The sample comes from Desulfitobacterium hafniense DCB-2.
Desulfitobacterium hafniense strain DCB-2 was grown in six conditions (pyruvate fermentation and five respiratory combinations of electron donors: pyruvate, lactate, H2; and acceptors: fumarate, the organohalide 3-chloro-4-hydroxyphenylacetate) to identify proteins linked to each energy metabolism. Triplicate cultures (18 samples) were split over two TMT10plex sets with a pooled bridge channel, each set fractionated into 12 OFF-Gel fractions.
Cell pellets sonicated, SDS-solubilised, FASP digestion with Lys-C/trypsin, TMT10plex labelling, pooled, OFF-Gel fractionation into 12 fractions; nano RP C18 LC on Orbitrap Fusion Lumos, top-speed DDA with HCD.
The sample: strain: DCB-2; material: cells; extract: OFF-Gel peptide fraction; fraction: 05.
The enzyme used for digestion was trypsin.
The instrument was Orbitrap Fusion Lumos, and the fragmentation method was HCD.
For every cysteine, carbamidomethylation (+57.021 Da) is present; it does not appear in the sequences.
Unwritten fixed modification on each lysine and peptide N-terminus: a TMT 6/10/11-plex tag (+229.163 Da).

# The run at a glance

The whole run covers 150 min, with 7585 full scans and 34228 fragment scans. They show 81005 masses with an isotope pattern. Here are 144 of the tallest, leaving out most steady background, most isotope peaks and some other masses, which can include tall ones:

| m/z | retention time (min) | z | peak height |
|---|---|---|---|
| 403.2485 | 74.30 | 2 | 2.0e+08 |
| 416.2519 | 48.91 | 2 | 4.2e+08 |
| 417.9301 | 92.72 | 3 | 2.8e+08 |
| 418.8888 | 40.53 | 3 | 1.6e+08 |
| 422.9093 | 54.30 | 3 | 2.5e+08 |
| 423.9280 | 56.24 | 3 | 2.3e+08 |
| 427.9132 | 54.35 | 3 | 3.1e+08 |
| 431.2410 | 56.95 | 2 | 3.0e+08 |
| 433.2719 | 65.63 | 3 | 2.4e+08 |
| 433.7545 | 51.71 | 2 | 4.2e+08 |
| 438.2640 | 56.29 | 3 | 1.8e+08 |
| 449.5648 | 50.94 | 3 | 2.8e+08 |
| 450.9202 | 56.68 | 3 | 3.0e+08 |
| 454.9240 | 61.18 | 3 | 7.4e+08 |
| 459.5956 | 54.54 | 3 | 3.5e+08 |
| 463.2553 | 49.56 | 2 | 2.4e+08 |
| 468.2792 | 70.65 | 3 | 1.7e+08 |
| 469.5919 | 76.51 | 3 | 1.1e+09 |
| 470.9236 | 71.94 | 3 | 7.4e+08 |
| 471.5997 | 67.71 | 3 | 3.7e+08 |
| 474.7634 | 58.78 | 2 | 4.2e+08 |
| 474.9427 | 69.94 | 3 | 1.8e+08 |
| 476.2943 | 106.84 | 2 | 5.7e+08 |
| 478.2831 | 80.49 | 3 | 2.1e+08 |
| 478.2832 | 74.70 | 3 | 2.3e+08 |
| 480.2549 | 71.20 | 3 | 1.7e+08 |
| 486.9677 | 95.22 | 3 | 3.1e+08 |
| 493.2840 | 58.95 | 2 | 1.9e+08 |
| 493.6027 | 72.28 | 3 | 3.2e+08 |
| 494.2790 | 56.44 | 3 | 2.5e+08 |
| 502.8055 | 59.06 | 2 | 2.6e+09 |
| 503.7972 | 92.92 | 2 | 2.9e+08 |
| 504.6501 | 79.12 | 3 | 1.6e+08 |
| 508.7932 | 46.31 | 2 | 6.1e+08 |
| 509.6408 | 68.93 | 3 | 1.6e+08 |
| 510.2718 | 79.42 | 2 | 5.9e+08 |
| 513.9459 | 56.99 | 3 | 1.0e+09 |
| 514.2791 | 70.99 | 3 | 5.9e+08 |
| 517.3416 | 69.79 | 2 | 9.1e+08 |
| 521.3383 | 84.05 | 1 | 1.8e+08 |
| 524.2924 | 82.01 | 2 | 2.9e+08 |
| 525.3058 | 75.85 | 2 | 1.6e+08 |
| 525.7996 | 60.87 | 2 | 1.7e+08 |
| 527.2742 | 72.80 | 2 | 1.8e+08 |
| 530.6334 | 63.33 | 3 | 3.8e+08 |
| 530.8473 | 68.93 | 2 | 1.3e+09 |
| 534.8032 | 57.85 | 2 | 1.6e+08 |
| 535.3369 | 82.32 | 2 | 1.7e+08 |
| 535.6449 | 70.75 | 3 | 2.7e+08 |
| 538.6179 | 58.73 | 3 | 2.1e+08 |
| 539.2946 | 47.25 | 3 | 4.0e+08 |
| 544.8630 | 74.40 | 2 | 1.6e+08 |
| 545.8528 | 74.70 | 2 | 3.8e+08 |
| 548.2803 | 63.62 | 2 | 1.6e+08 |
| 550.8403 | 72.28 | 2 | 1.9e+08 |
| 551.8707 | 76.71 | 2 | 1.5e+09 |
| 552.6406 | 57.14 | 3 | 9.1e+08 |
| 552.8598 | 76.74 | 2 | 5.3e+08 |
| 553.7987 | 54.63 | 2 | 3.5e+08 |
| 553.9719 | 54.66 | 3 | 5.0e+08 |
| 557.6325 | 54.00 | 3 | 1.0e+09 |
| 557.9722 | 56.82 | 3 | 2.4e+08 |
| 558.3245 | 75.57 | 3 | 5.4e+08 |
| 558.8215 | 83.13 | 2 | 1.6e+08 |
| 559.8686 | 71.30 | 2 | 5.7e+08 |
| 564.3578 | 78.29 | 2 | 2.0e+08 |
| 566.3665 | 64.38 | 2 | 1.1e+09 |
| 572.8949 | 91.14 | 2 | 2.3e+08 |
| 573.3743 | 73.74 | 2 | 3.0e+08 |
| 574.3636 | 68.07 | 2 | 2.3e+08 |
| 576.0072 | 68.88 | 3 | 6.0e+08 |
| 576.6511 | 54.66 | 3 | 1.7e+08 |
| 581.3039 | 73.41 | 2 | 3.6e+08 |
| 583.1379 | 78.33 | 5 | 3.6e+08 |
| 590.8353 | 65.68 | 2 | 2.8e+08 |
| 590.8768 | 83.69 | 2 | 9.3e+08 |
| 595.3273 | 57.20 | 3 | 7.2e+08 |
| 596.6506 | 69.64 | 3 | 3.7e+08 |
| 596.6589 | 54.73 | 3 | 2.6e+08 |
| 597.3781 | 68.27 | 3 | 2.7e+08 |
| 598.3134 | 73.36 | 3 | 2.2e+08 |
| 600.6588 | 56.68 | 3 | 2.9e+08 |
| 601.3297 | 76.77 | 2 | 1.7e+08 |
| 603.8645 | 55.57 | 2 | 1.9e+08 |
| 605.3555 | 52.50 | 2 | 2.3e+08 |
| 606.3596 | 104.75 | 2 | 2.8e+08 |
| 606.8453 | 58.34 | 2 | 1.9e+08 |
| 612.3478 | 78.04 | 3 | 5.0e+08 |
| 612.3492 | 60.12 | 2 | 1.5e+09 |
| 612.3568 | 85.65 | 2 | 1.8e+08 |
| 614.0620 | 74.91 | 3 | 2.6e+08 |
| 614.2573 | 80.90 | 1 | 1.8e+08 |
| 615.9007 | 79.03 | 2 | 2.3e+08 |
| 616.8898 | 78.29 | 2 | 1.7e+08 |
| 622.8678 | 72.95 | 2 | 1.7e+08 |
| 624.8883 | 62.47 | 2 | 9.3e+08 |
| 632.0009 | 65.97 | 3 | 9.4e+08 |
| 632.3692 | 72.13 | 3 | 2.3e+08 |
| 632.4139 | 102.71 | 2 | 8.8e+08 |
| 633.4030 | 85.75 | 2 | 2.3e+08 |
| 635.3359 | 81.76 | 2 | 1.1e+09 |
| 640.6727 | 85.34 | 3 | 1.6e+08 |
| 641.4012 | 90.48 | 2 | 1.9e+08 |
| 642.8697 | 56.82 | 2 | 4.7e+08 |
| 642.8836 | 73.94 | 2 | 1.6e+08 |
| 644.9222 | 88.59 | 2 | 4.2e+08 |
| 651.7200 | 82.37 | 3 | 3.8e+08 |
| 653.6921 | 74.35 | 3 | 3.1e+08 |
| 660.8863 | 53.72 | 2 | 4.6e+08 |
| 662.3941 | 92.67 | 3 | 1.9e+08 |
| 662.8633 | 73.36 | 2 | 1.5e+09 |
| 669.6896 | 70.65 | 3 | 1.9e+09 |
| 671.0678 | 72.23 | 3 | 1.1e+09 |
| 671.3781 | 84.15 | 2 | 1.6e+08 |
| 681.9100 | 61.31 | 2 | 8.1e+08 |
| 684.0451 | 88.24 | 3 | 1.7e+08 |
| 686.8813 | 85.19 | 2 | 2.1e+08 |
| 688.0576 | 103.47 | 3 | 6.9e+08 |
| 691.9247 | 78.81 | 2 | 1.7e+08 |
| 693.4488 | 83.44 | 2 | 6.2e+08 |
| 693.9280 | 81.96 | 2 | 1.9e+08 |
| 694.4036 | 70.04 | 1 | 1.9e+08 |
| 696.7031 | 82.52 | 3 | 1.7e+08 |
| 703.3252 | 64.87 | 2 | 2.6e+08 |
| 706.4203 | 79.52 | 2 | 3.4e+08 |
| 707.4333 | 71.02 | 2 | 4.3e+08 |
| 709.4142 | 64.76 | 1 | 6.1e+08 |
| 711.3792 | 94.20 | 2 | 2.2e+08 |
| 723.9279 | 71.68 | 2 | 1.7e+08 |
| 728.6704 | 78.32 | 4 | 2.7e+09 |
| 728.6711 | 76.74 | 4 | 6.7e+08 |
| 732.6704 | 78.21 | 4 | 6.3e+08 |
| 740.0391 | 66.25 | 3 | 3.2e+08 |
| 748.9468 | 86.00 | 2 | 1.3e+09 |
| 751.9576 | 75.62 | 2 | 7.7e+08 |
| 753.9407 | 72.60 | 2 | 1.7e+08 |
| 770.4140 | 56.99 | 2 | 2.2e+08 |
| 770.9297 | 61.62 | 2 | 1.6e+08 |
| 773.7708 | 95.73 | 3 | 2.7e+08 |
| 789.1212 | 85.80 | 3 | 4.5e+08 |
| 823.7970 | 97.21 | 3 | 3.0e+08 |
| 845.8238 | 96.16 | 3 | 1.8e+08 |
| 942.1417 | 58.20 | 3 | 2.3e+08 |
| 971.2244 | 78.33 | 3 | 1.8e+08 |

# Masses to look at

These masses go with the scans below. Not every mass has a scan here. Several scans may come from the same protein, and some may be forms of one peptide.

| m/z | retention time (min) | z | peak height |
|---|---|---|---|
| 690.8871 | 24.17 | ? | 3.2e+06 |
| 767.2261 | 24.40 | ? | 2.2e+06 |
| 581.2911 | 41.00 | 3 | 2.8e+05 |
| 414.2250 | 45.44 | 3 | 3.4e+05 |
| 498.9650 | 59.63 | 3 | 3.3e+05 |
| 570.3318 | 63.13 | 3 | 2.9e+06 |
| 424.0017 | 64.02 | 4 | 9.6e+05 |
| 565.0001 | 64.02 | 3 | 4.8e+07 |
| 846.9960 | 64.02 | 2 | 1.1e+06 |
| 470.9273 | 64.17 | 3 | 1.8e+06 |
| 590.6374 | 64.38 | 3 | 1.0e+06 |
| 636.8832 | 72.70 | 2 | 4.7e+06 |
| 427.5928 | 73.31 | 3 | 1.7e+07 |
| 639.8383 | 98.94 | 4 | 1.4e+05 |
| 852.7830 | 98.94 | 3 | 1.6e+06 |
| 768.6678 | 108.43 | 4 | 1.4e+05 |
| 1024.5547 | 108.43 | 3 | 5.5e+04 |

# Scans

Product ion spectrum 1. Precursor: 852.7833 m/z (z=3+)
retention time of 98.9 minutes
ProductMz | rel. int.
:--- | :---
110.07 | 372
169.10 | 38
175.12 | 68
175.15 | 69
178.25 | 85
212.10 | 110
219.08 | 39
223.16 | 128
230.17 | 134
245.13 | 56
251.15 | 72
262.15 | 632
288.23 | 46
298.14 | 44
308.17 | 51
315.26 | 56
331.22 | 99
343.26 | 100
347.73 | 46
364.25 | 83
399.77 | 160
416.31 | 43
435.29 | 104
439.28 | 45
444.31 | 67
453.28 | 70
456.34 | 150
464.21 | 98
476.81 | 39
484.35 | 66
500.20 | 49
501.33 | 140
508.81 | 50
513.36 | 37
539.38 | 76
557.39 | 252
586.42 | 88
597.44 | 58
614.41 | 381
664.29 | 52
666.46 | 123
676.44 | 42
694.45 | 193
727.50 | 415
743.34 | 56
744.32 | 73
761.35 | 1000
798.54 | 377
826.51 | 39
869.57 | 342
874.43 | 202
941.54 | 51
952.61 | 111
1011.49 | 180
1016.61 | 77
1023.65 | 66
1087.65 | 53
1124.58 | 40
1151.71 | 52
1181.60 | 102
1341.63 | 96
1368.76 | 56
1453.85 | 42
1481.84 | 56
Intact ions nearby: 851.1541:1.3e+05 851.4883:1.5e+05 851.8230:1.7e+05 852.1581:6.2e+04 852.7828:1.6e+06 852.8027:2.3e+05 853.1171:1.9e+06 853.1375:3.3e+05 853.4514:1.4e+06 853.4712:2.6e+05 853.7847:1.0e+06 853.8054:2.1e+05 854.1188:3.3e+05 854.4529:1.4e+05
Best match: TIGLLAAM[Oxidation]AQCGLHIPAESDSR (confident)
Source protein: Endonuclease MutS2 (mutS2, B8G0M9)
Labelled peaks:
110.07 immonium H
169.10 internal PA
175.12 y1
219.08 internal AM[Oxidation]
223.16 internal LH-CO
230.17 cleaved tag
245.13 y2-NH3
251.15 internal LH
262.15 y2
298.14 internal PAE
308.17 internal GLH
331.22 b1
416.31 a2
444.31 b2
464.21 y4
500.20 internal PAESD
501.33 b3
586.42 a4
614.41 b4
664.29 y6
727.50 b5
743.34 y7-H2O
744.32 y7-NH3
761.35 y7
798.54 b6
869.57 b7
874.43 y8
952.61 b8-CH4SO
1011.49 y9
1016.61 b8
1023.65 b9-CH4SO
1087.65 b9
1124.58 y10
1151.71 b10-CH4SO
1181.60 y11
1341.63 y12
1368.76 b12-CH4SO
1481.84 b13-CH4SO

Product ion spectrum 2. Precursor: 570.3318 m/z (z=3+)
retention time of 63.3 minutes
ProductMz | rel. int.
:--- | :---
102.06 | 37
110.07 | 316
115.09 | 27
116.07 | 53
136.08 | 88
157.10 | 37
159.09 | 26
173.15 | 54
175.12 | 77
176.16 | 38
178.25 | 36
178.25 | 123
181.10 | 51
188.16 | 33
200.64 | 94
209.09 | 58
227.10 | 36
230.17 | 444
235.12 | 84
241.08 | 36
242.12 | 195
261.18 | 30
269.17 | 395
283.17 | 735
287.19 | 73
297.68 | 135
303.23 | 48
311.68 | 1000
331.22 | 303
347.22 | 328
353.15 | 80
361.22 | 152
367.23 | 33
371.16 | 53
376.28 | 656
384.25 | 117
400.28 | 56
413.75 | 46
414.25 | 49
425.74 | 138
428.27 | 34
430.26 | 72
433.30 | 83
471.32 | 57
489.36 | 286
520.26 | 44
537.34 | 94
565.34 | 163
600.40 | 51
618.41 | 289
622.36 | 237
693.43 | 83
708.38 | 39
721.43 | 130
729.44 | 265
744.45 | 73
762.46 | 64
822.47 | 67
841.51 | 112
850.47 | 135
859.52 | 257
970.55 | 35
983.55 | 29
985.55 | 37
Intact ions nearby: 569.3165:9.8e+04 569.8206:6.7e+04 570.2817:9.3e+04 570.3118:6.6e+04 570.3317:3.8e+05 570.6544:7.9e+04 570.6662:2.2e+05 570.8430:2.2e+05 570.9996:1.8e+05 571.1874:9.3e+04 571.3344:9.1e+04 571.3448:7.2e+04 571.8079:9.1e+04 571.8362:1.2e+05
Best match: TPHGVEP[Oxidation]QEIK (possible)
Source protein: Endonuclease MutS2 (mutS2, B8G0M9), if the peptide is right
Labelled peaks:
102.06 immonium E
110.07 immonium H
157.10 internal GV
230.17 cleaved tag
235.12 internal PH
242.12 internal P[Oxidation]Q
283.17 b3(2+)
303.23 a1
311.68 b4(2+)
331.22 b1
353.15 internal EP[Oxidation]Q-H2O
361.22 b5(2+)
371.16 internal EP[Oxidation]Q
376.28 y1
400.28 a2
425.74 b6(2+)
428.27 b2
430.26 y5(2+)
489.36 y2
520.26 internal PHGVE
537.34 a3
565.34 b3
600.40 y3-H2O
618.41 y3
622.36 b4
693.43 a5
721.43 b5
729.44 y4-NH3
822.47 a6
841.51 y5-H2O
850.47 b6
859.52 y5
970.55 y6-H2O

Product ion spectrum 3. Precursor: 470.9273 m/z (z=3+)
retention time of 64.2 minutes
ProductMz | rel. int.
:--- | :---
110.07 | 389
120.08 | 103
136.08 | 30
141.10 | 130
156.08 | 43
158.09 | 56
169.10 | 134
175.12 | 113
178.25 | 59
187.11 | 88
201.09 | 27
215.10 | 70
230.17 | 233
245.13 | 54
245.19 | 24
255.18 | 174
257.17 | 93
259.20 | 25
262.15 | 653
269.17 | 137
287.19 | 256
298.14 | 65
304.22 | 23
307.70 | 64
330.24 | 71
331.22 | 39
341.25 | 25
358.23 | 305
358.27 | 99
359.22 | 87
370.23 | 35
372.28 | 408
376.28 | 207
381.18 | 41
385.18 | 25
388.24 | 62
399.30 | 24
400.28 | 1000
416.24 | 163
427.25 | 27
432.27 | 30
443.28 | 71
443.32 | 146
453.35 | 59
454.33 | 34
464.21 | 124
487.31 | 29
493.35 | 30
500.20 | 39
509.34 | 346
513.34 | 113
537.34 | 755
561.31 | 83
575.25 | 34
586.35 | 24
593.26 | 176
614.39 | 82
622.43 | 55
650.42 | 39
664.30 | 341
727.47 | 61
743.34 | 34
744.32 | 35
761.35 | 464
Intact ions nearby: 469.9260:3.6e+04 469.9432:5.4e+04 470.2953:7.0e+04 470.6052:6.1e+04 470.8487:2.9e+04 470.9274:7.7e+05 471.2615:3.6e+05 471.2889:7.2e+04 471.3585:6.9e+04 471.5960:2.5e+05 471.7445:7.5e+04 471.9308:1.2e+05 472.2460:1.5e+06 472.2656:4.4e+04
Compared with scan 1, the neutral mass is about 1145.57 Da lighter. Recurring here: scan 1's y1, y2, y4, y6 and y7.
Best match: GLHIPAESDSR (confident)
Source protein: Endonuclease MutS2 (mutS2, B8G0M9)
Labelled peaks:
110.07 immonium H
141.10 internal PA-CO
158.09 y1-NH3
169.10 internal PA
175.12 y1
201.09 internal AE
230.17 cleaved tag
245.13 y2-NH3
259.20 a1
262.15 y2
269.17 b3(2+)
287.19 b1
298.14 internal PAE
372.28 a2
381.18 y7(2+)
385.18 internal PAES
400.28 b2
464.21 y4
500.20 internal PAESD
509.34 a3
537.34 b3
575.25 y5-H2O
593.26 y5
622.43 a4
650.42 b4
664.30 y6
743.34 y7-H2O
744.32 y7-NH3
761.35 y7

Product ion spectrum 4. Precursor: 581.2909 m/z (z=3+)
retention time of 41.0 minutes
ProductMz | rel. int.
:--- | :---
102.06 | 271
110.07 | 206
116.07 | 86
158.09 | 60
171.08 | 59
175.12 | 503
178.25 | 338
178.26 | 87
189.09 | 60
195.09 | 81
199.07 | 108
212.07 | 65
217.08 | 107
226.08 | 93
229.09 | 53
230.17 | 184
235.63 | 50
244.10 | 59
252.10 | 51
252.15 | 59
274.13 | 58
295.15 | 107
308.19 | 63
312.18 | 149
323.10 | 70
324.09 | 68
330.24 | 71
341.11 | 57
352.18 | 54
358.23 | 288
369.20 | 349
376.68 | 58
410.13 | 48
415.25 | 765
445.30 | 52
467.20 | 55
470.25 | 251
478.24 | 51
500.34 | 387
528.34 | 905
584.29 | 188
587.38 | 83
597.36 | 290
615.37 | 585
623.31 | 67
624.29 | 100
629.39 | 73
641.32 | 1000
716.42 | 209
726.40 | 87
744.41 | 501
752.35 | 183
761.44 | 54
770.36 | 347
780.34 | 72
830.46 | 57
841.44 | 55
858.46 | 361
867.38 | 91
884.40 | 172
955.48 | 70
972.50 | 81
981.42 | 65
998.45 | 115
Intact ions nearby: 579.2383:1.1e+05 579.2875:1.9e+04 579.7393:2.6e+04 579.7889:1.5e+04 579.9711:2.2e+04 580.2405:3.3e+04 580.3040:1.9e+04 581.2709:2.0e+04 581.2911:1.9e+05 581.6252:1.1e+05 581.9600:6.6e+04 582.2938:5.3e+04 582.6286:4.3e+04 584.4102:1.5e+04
Best match: QGLSENNEGNTGHR (confident)
Source protein: Molybdopterin oxidoreductase (Dhaf_1628, B8FPE9)
Labelled peaks:
102.06 immonium E
110.07 immonium H
158.09 y1-NH3
175.12 y1
189.09 internal SE-CO
195.09 internal GH
199.07 internal SE-H2O
217.08 internal SE
226.08 internal EN-H2O
229.09 internal NN
230.17 cleaved tag
235.63 y4(2+)
244.10 internal EN
295.15 y2-NH3
312.18 y2
330.24 a1
352.18 y3-NH3
358.23 b1
369.20 y3
376.68 y7-H2O(2+)
415.25 b2
470.25 y4
500.34 a3
528.34 b3
584.29 y5
587.38 a4
597.36 b4-H2O
615.37 b4
623.31 y6-H2O
624.29 y6-NH3
641.32 y6
716.42 a5
726.40 b5-H2O
744.41 b5
752.35 y7-H2O
770.36 y7
830.46 a6
841.44 b6-NH3
858.46 b6
867.38 y8-NH3
884.40 y8
955.48 b7-NH3
972.50 b7
981.42 y9-NH3
998.45 y9

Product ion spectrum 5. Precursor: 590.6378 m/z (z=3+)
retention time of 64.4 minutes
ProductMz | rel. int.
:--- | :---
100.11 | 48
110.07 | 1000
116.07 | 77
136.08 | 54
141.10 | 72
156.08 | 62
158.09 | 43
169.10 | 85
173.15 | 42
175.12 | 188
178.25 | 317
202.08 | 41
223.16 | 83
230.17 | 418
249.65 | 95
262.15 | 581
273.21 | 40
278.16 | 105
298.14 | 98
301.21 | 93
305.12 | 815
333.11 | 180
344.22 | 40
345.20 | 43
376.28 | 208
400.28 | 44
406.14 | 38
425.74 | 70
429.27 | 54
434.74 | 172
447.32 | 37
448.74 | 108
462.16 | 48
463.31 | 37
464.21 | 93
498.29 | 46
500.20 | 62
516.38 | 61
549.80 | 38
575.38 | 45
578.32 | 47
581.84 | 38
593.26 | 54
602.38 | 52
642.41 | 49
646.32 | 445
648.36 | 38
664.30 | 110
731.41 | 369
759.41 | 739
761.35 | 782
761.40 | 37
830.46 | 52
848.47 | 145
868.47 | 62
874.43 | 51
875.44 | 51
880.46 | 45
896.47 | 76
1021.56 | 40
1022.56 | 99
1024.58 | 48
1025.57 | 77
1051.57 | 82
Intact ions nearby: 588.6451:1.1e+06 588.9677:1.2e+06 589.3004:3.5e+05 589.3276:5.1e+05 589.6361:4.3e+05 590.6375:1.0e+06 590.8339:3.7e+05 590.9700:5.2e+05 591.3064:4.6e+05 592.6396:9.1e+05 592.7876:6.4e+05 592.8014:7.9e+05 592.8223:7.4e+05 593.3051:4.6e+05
Against scan 3, this peptide measures about 359.13 Da heavier. The peaks in common include scan 3's y1, y2, y4, y5, y6 and y7. Shifted by that mass, divided by the ion's charge: that scan's b1 to 646.32 (b4 here), b2 to 759.41 (b5 here), b3 to 896.47 (b6 here), b3(2+) to 448.74 (b6(2+) here).
Best match: AQCGLHIPAESDSR (confident)
Source protein: Endonuclease MutS2 (mutS2, B8G0M9)
Labelled peaks:
110.07 immonium H
141.10 internal PA-CO
158.09 y1-NH3
169.10 internal PA
175.12 y1
230.17 cleaved tag
262.15 y2
273.21 a1
298.14 internal PAE
301.21 b1
429.27 b2
448.74 b6(2+)
464.21 y4
500.20 internal PAESD
593.26 y5
646.32 b4
664.30 y6
731.41 a5
759.41 b5
761.35 y7
868.47 a6
874.43 y8
875.44 y8+i
896.47 b6

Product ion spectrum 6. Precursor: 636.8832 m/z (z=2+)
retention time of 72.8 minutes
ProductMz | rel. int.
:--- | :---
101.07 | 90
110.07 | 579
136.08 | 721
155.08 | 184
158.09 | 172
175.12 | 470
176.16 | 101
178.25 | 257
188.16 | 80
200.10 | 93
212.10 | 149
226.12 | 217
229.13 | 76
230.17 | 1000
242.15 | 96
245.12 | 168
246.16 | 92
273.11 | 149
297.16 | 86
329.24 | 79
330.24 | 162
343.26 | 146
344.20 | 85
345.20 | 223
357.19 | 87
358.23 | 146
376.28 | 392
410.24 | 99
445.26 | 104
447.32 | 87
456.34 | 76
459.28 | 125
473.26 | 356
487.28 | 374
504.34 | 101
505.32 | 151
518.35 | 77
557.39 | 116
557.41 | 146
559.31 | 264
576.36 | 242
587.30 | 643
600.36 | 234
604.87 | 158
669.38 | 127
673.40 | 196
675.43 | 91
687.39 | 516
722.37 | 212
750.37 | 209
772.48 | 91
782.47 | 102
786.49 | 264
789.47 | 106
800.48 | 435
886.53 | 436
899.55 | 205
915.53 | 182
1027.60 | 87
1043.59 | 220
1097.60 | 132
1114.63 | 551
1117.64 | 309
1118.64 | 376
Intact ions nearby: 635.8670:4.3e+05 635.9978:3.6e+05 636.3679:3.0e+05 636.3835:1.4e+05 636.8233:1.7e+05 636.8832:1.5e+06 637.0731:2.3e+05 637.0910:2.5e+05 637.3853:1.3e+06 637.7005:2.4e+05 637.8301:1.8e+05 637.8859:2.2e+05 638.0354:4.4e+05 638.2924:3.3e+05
Best match: QEISLVQAR (confident)
Source protein: Endonuclease MutS2 (mutS2, B8G0M9)
Labelled peaks:
101.07 immonium Q
158.09 y1-NH3
175.12 y1
229.13 y2-NH3
230.17 cleaved tag
246.16 y2
330.24 a1
357.19 y3-NH3
358.23 b1
459.28 a2
487.28 b2
600.36 b3
669.38 b4-H2O
673.40 y6
687.39 b4
772.48 a5
782.47 b5-H2O
786.49 y7
800.48 b5
899.55 b6
915.53 y8
1027.60 b7

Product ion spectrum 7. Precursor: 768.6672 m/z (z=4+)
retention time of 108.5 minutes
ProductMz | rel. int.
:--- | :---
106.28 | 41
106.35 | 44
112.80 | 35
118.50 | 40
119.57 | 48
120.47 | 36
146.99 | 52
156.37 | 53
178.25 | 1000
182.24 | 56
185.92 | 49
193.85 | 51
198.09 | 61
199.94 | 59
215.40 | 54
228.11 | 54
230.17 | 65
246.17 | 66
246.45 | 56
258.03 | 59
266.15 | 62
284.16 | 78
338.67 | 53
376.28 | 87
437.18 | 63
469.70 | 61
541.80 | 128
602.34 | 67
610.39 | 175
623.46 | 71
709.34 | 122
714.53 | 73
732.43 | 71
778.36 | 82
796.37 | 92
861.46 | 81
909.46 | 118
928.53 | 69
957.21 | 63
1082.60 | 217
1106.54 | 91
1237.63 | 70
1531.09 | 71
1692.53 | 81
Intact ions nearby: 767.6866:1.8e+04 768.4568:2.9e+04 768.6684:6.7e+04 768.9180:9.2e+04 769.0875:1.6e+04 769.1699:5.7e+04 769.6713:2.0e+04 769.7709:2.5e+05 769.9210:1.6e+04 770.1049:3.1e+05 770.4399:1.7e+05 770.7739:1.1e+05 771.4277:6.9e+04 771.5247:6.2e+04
Best match: YNSDSINTLLPSVLDQPGGNFPHK (probable)
Source protein: Molybdopterin oxidoreductase (Dhaf_3153, B8G1C3)
Labelled peaks:
230.17 cleaved tag
266.15 internal PSV-H2O
284.16 internal PSV
376.28 y1
541.80 y8(2+)
610.39 y3
709.34 b4
778.36 b5-H2O
796.37 b5
861.46 y14(2+)
909.46 b6
928.53 y6
1082.60 y8
1106.54 b8-H2O
1237.63 b9

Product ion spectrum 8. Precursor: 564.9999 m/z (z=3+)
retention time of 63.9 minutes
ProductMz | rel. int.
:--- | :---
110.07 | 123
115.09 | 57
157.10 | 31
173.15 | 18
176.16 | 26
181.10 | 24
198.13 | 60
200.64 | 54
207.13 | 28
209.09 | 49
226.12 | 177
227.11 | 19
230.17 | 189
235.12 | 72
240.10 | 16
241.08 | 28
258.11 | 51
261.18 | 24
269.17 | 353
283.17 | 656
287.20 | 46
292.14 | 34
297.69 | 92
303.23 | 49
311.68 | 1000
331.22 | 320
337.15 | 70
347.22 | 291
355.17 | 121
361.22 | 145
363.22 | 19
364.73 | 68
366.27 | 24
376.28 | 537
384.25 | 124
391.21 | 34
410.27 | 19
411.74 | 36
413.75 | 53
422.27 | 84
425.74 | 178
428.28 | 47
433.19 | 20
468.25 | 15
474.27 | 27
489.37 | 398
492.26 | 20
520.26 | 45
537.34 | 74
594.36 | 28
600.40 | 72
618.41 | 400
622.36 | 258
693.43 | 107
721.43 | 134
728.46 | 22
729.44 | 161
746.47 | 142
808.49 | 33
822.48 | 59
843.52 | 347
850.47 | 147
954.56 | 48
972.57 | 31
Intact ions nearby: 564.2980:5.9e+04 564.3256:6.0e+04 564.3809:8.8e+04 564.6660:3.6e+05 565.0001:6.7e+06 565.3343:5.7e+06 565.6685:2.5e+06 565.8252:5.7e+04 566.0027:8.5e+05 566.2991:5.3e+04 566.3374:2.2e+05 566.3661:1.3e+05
Best match: TPHGVEPQEIK (confident)
Source protein: Endonuclease MutS2 (mutS2, B8G0M9)
Labelled peaks:
110.07 immonium H
157.10 internal GV
198.13 internal PQ-CO
207.13 internal PH-CO
209.09 internal EP-H2O
226.12 internal PQ
227.11 internal EP
230.17 cleaved tag
235.12 internal PH
240.10 internal QE-H2O
258.11 internal QE
283.17 b3(2+)
292.14 internal PHG
303.23 a1
311.68 b4(2+)
331.22 b1
337.15 internal EPQ-H2O
355.17 internal EPQ
361.22 b5(2+)
364.73 y4-H2O(2+)
376.28 y1
391.21 internal PHGV
410.27 b2-H2O
413.75 y5-NH3(2+)
422.27 y5(2+)
425.74 b6(2+)
428.28 b2
468.25 internal PQEI
474.27 b7(2+)
489.37 y2
520.26 internal PHGVE
537.34 a3
594.36 a4
600.40 y3-H2O
618.41 y3
622.36 b4
693.43 a5
721.43 b5
728.46 y4-H2O
729.44 y4-NH3
746.47 y4
822.48 a6
843.52 y5
850.47 b6
954.56 y6-H2O
972.57 y6

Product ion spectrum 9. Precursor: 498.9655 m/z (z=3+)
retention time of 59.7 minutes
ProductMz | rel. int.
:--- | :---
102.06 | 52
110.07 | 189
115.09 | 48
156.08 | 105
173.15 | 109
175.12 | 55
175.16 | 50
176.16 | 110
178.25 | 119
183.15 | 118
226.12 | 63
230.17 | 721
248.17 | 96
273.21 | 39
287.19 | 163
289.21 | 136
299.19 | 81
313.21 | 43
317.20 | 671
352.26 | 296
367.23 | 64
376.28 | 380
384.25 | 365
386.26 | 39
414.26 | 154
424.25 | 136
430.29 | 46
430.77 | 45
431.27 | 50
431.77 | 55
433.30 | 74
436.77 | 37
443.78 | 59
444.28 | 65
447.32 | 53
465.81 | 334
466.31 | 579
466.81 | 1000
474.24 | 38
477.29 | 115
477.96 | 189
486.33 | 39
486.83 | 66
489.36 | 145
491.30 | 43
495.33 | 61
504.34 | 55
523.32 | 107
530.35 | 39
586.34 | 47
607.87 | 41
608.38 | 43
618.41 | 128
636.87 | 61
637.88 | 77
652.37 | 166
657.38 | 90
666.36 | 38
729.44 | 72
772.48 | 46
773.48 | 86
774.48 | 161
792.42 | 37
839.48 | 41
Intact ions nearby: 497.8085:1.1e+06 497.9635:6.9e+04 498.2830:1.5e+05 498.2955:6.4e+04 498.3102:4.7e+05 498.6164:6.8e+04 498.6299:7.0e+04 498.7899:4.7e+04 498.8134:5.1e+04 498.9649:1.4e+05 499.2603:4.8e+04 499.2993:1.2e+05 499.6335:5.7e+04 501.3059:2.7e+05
Relative to scan 8, this peptide measures about 198.10 Da lighter. Recurring here: scan 8's y1, y2 and y3. Moved by the same mass: that scan's b4 to 424.25 (b2 here), b5 to 523.32 (b3 here), b6 to 652.37 (b4 here).
Best match: HGVEPQEIK (confident)
Source protein: Endonuclease MutS2 (mutS2, B8G0M9)
Labelled peaks:
102.06 immonium E
110.07 immonium H
230.17 cleaved tag
367.23 b1
376.28 y1
424.25 b2
489.36 y2
495.33 a3
523.32 b3
618.41 y3
652.37 b4
729.44 y4-NH3

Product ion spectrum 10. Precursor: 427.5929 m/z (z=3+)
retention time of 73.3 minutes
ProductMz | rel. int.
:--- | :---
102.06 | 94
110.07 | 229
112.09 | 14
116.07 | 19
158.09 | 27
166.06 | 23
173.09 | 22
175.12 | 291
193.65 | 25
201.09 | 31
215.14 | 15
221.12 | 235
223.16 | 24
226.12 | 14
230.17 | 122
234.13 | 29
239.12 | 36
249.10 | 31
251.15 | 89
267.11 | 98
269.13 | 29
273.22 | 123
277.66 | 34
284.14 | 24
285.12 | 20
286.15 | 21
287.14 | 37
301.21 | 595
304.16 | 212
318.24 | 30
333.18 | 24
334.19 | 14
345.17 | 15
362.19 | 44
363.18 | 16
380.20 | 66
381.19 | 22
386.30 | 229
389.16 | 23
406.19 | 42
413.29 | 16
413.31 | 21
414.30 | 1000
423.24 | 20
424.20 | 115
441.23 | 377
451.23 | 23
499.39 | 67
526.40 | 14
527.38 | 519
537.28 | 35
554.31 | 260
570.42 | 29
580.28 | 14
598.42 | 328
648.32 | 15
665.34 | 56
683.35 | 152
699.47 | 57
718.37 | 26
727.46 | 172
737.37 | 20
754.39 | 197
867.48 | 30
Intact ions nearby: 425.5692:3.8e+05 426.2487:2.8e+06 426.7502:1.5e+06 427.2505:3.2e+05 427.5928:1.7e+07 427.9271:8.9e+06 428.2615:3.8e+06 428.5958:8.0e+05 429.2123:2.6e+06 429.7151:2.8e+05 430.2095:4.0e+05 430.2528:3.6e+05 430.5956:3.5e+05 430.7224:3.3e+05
Best match: AIIAELHER (confident)
Source protein: Endonuclease MutS2 (mutS2, B8G0M9)
Labelled peaks:
102.06 immonium E
110.07 immonium H
112.09 immonium R-NH3
158.09 y1-NH3
173.09 internal AE-CO
175.12 y1
201.09 internal AE
221.12 y3(2+)
223.16 internal LH-CO
230.17 cleaved tag
239.12 internal HE-CO
249.10 internal HE-H2O
251.15 internal LH
267.11 internal HE
273.22 a1
277.66 y4(2+)
286.15 y2-H2O
287.14 y2-NH3
301.21 b1
304.16 y2
333.18 y5-H2O(2+)
362.19 internal ELH-H2O
380.20 internal ELH
386.30 a2
414.30 b2
424.20 y3-NH3
441.23 y3
451.23 internal AELH
499.39 a3
527.38 b3
537.28 y4-NH3
554.31 y4
570.42 a4
598.42 b4
665.34 y5-H2O
683.35 y5
699.47 a5
727.46 b5
737.37 y6-NH3
754.39 y6
867.48 y7

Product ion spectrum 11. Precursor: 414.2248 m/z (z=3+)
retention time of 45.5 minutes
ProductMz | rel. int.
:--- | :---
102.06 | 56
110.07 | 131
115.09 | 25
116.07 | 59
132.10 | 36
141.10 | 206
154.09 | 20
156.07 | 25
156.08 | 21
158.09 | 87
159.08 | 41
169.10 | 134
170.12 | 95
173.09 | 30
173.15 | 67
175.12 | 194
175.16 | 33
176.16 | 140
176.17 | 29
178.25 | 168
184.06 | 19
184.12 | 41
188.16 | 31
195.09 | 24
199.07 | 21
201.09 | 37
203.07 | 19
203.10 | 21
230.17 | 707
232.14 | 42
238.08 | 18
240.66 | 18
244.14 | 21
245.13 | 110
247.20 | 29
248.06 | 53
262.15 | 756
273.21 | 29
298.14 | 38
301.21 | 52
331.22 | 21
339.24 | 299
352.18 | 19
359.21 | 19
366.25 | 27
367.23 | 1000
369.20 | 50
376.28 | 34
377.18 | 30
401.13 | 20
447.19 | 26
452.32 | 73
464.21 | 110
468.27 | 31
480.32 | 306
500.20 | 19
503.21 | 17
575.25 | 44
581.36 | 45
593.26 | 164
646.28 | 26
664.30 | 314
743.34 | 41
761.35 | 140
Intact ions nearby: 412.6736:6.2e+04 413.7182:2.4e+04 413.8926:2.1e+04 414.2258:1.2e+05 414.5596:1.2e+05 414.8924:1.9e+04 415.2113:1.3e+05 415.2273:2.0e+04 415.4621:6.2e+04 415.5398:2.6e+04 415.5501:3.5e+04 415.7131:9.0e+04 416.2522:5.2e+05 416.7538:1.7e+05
Relative to scan 3, the neutral mass is about 170.11 Da lighter. Recurring here: scan 3's y1, y2, y4, y5, y6 and y7. Shifted by that mass, divided by the ion's charge: scan 3's b3 to 367.23 (b1 here), b3(2+) to 184.12 (b1(2+) here), b4 to 480.32 (b2 here).
Best match: HIPAESDSR (confident)
Source protein: Endonuclease MutS2 (mutS2, B8G0M9)
Labelled peaks:
102.06 immonium E
110.07 immonium H
141.10 internal PA-CO
158.09 y1-NH3
169.10 internal PA
173.09 internal AE-CO
175.12 y1
184.12 b1(2+)
201.09 internal AE
203.07 internal SD
230.17 cleaved tag
240.66 b2(2+)
244.14 y2-H2O
245.13 y2-NH3
262.15 y2
298.14 internal PAE
339.24 a1
367.23 b1
377.18 y3
447.19 y4-NH3
452.32 a2
464.21 y4
480.32 b2
500.20 internal PAESD
575.25 y5-H2O
593.26 y5
646.28 y6-H2O
664.30 y6
743.34 y7-H2O
761.35 y7

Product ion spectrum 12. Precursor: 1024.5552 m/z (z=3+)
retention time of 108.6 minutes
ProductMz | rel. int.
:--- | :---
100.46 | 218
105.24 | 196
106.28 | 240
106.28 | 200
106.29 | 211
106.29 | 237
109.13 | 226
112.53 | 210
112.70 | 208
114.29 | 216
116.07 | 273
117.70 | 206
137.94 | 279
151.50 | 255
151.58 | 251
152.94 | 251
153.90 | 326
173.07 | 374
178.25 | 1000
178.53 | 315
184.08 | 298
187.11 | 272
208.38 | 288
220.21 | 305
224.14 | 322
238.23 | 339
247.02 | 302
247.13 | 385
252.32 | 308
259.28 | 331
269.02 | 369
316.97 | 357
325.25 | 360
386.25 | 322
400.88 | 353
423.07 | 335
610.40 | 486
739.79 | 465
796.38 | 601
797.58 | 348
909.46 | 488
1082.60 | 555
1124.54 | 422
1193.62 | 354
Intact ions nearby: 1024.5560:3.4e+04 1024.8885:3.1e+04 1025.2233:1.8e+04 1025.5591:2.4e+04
Same neutral mass as scan 7, in a different charge state and at about the same time. The peaks in common include that scan's b5, b6, y3 and y8.
Best match: YNSDSINTLLPSVLDQPGGNFPHK (possible)
Source protein: Molybdopterin oxidoreductase (Dhaf_3153, B8G1C3), if the peptide is right
Labelled peaks:
610.40 y3
796.38 b5
909.46 b6
1082.60 y8
1124.54 b8
1193.62 y9-NH3

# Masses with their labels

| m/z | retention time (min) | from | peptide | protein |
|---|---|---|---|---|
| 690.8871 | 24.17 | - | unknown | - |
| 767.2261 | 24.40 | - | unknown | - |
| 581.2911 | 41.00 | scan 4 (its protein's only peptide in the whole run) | QGLSENNEGNTGHR | Molybdopterin oxidoreductase (B8FPE9) (rests on one peptide) |
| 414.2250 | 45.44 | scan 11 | HIPAESDSR | mutS2 |
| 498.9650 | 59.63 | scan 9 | HGVEPQEIK | mutS2 |
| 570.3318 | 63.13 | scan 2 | TPHGVEP[Oxidation]QEIK (uncertain) | mutS2, if the peptide is right |
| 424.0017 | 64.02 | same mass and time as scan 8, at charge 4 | TPHGVEPQEIK | mutS2 |
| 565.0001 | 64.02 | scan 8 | TPHGVEPQEIK | mutS2 |
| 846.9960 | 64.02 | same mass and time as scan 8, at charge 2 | TPHGVEPQEIK | mutS2 |
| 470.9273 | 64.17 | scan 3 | GLHIPAESDSR | mutS2 |
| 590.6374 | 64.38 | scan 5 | AQCGLHIPAESDSR | mutS2 |
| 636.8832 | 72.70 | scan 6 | QEISLVQAR | mutS2 |
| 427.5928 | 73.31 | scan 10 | AIIAELHER | mutS2 |
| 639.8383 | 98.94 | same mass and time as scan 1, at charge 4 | TIGLLAAM[Oxidation]AQCGLHIPAESDSR | mutS2 |
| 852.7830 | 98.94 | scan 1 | TIGLLAAM[Oxidation]AQCGLHIPAESDSR | mutS2 |
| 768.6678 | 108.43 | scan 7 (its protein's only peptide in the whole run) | YNSDSINTLLPSVLDQPGGNFPHK | Molybdopterin oxidoreductase (B8G1C3) (rests on one peptide) |
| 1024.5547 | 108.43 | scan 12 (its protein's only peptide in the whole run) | YNSDSINTLLPSVLDQPGGNFPHK (uncertain) | Molybdopterin oxidoreductase (B8G1C3), if the peptide is right (rests on one peptide) |

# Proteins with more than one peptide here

- Scans 1, 3, 5, 6, 8, 9, 10 and 11: 8 peptides of Endonuclease MutS2 (mutS2, B8G0M9). These scans cover residues 299-307, 345-366, 430-438 and 629-639 of its 789 residues. Scan 2 may belong here too.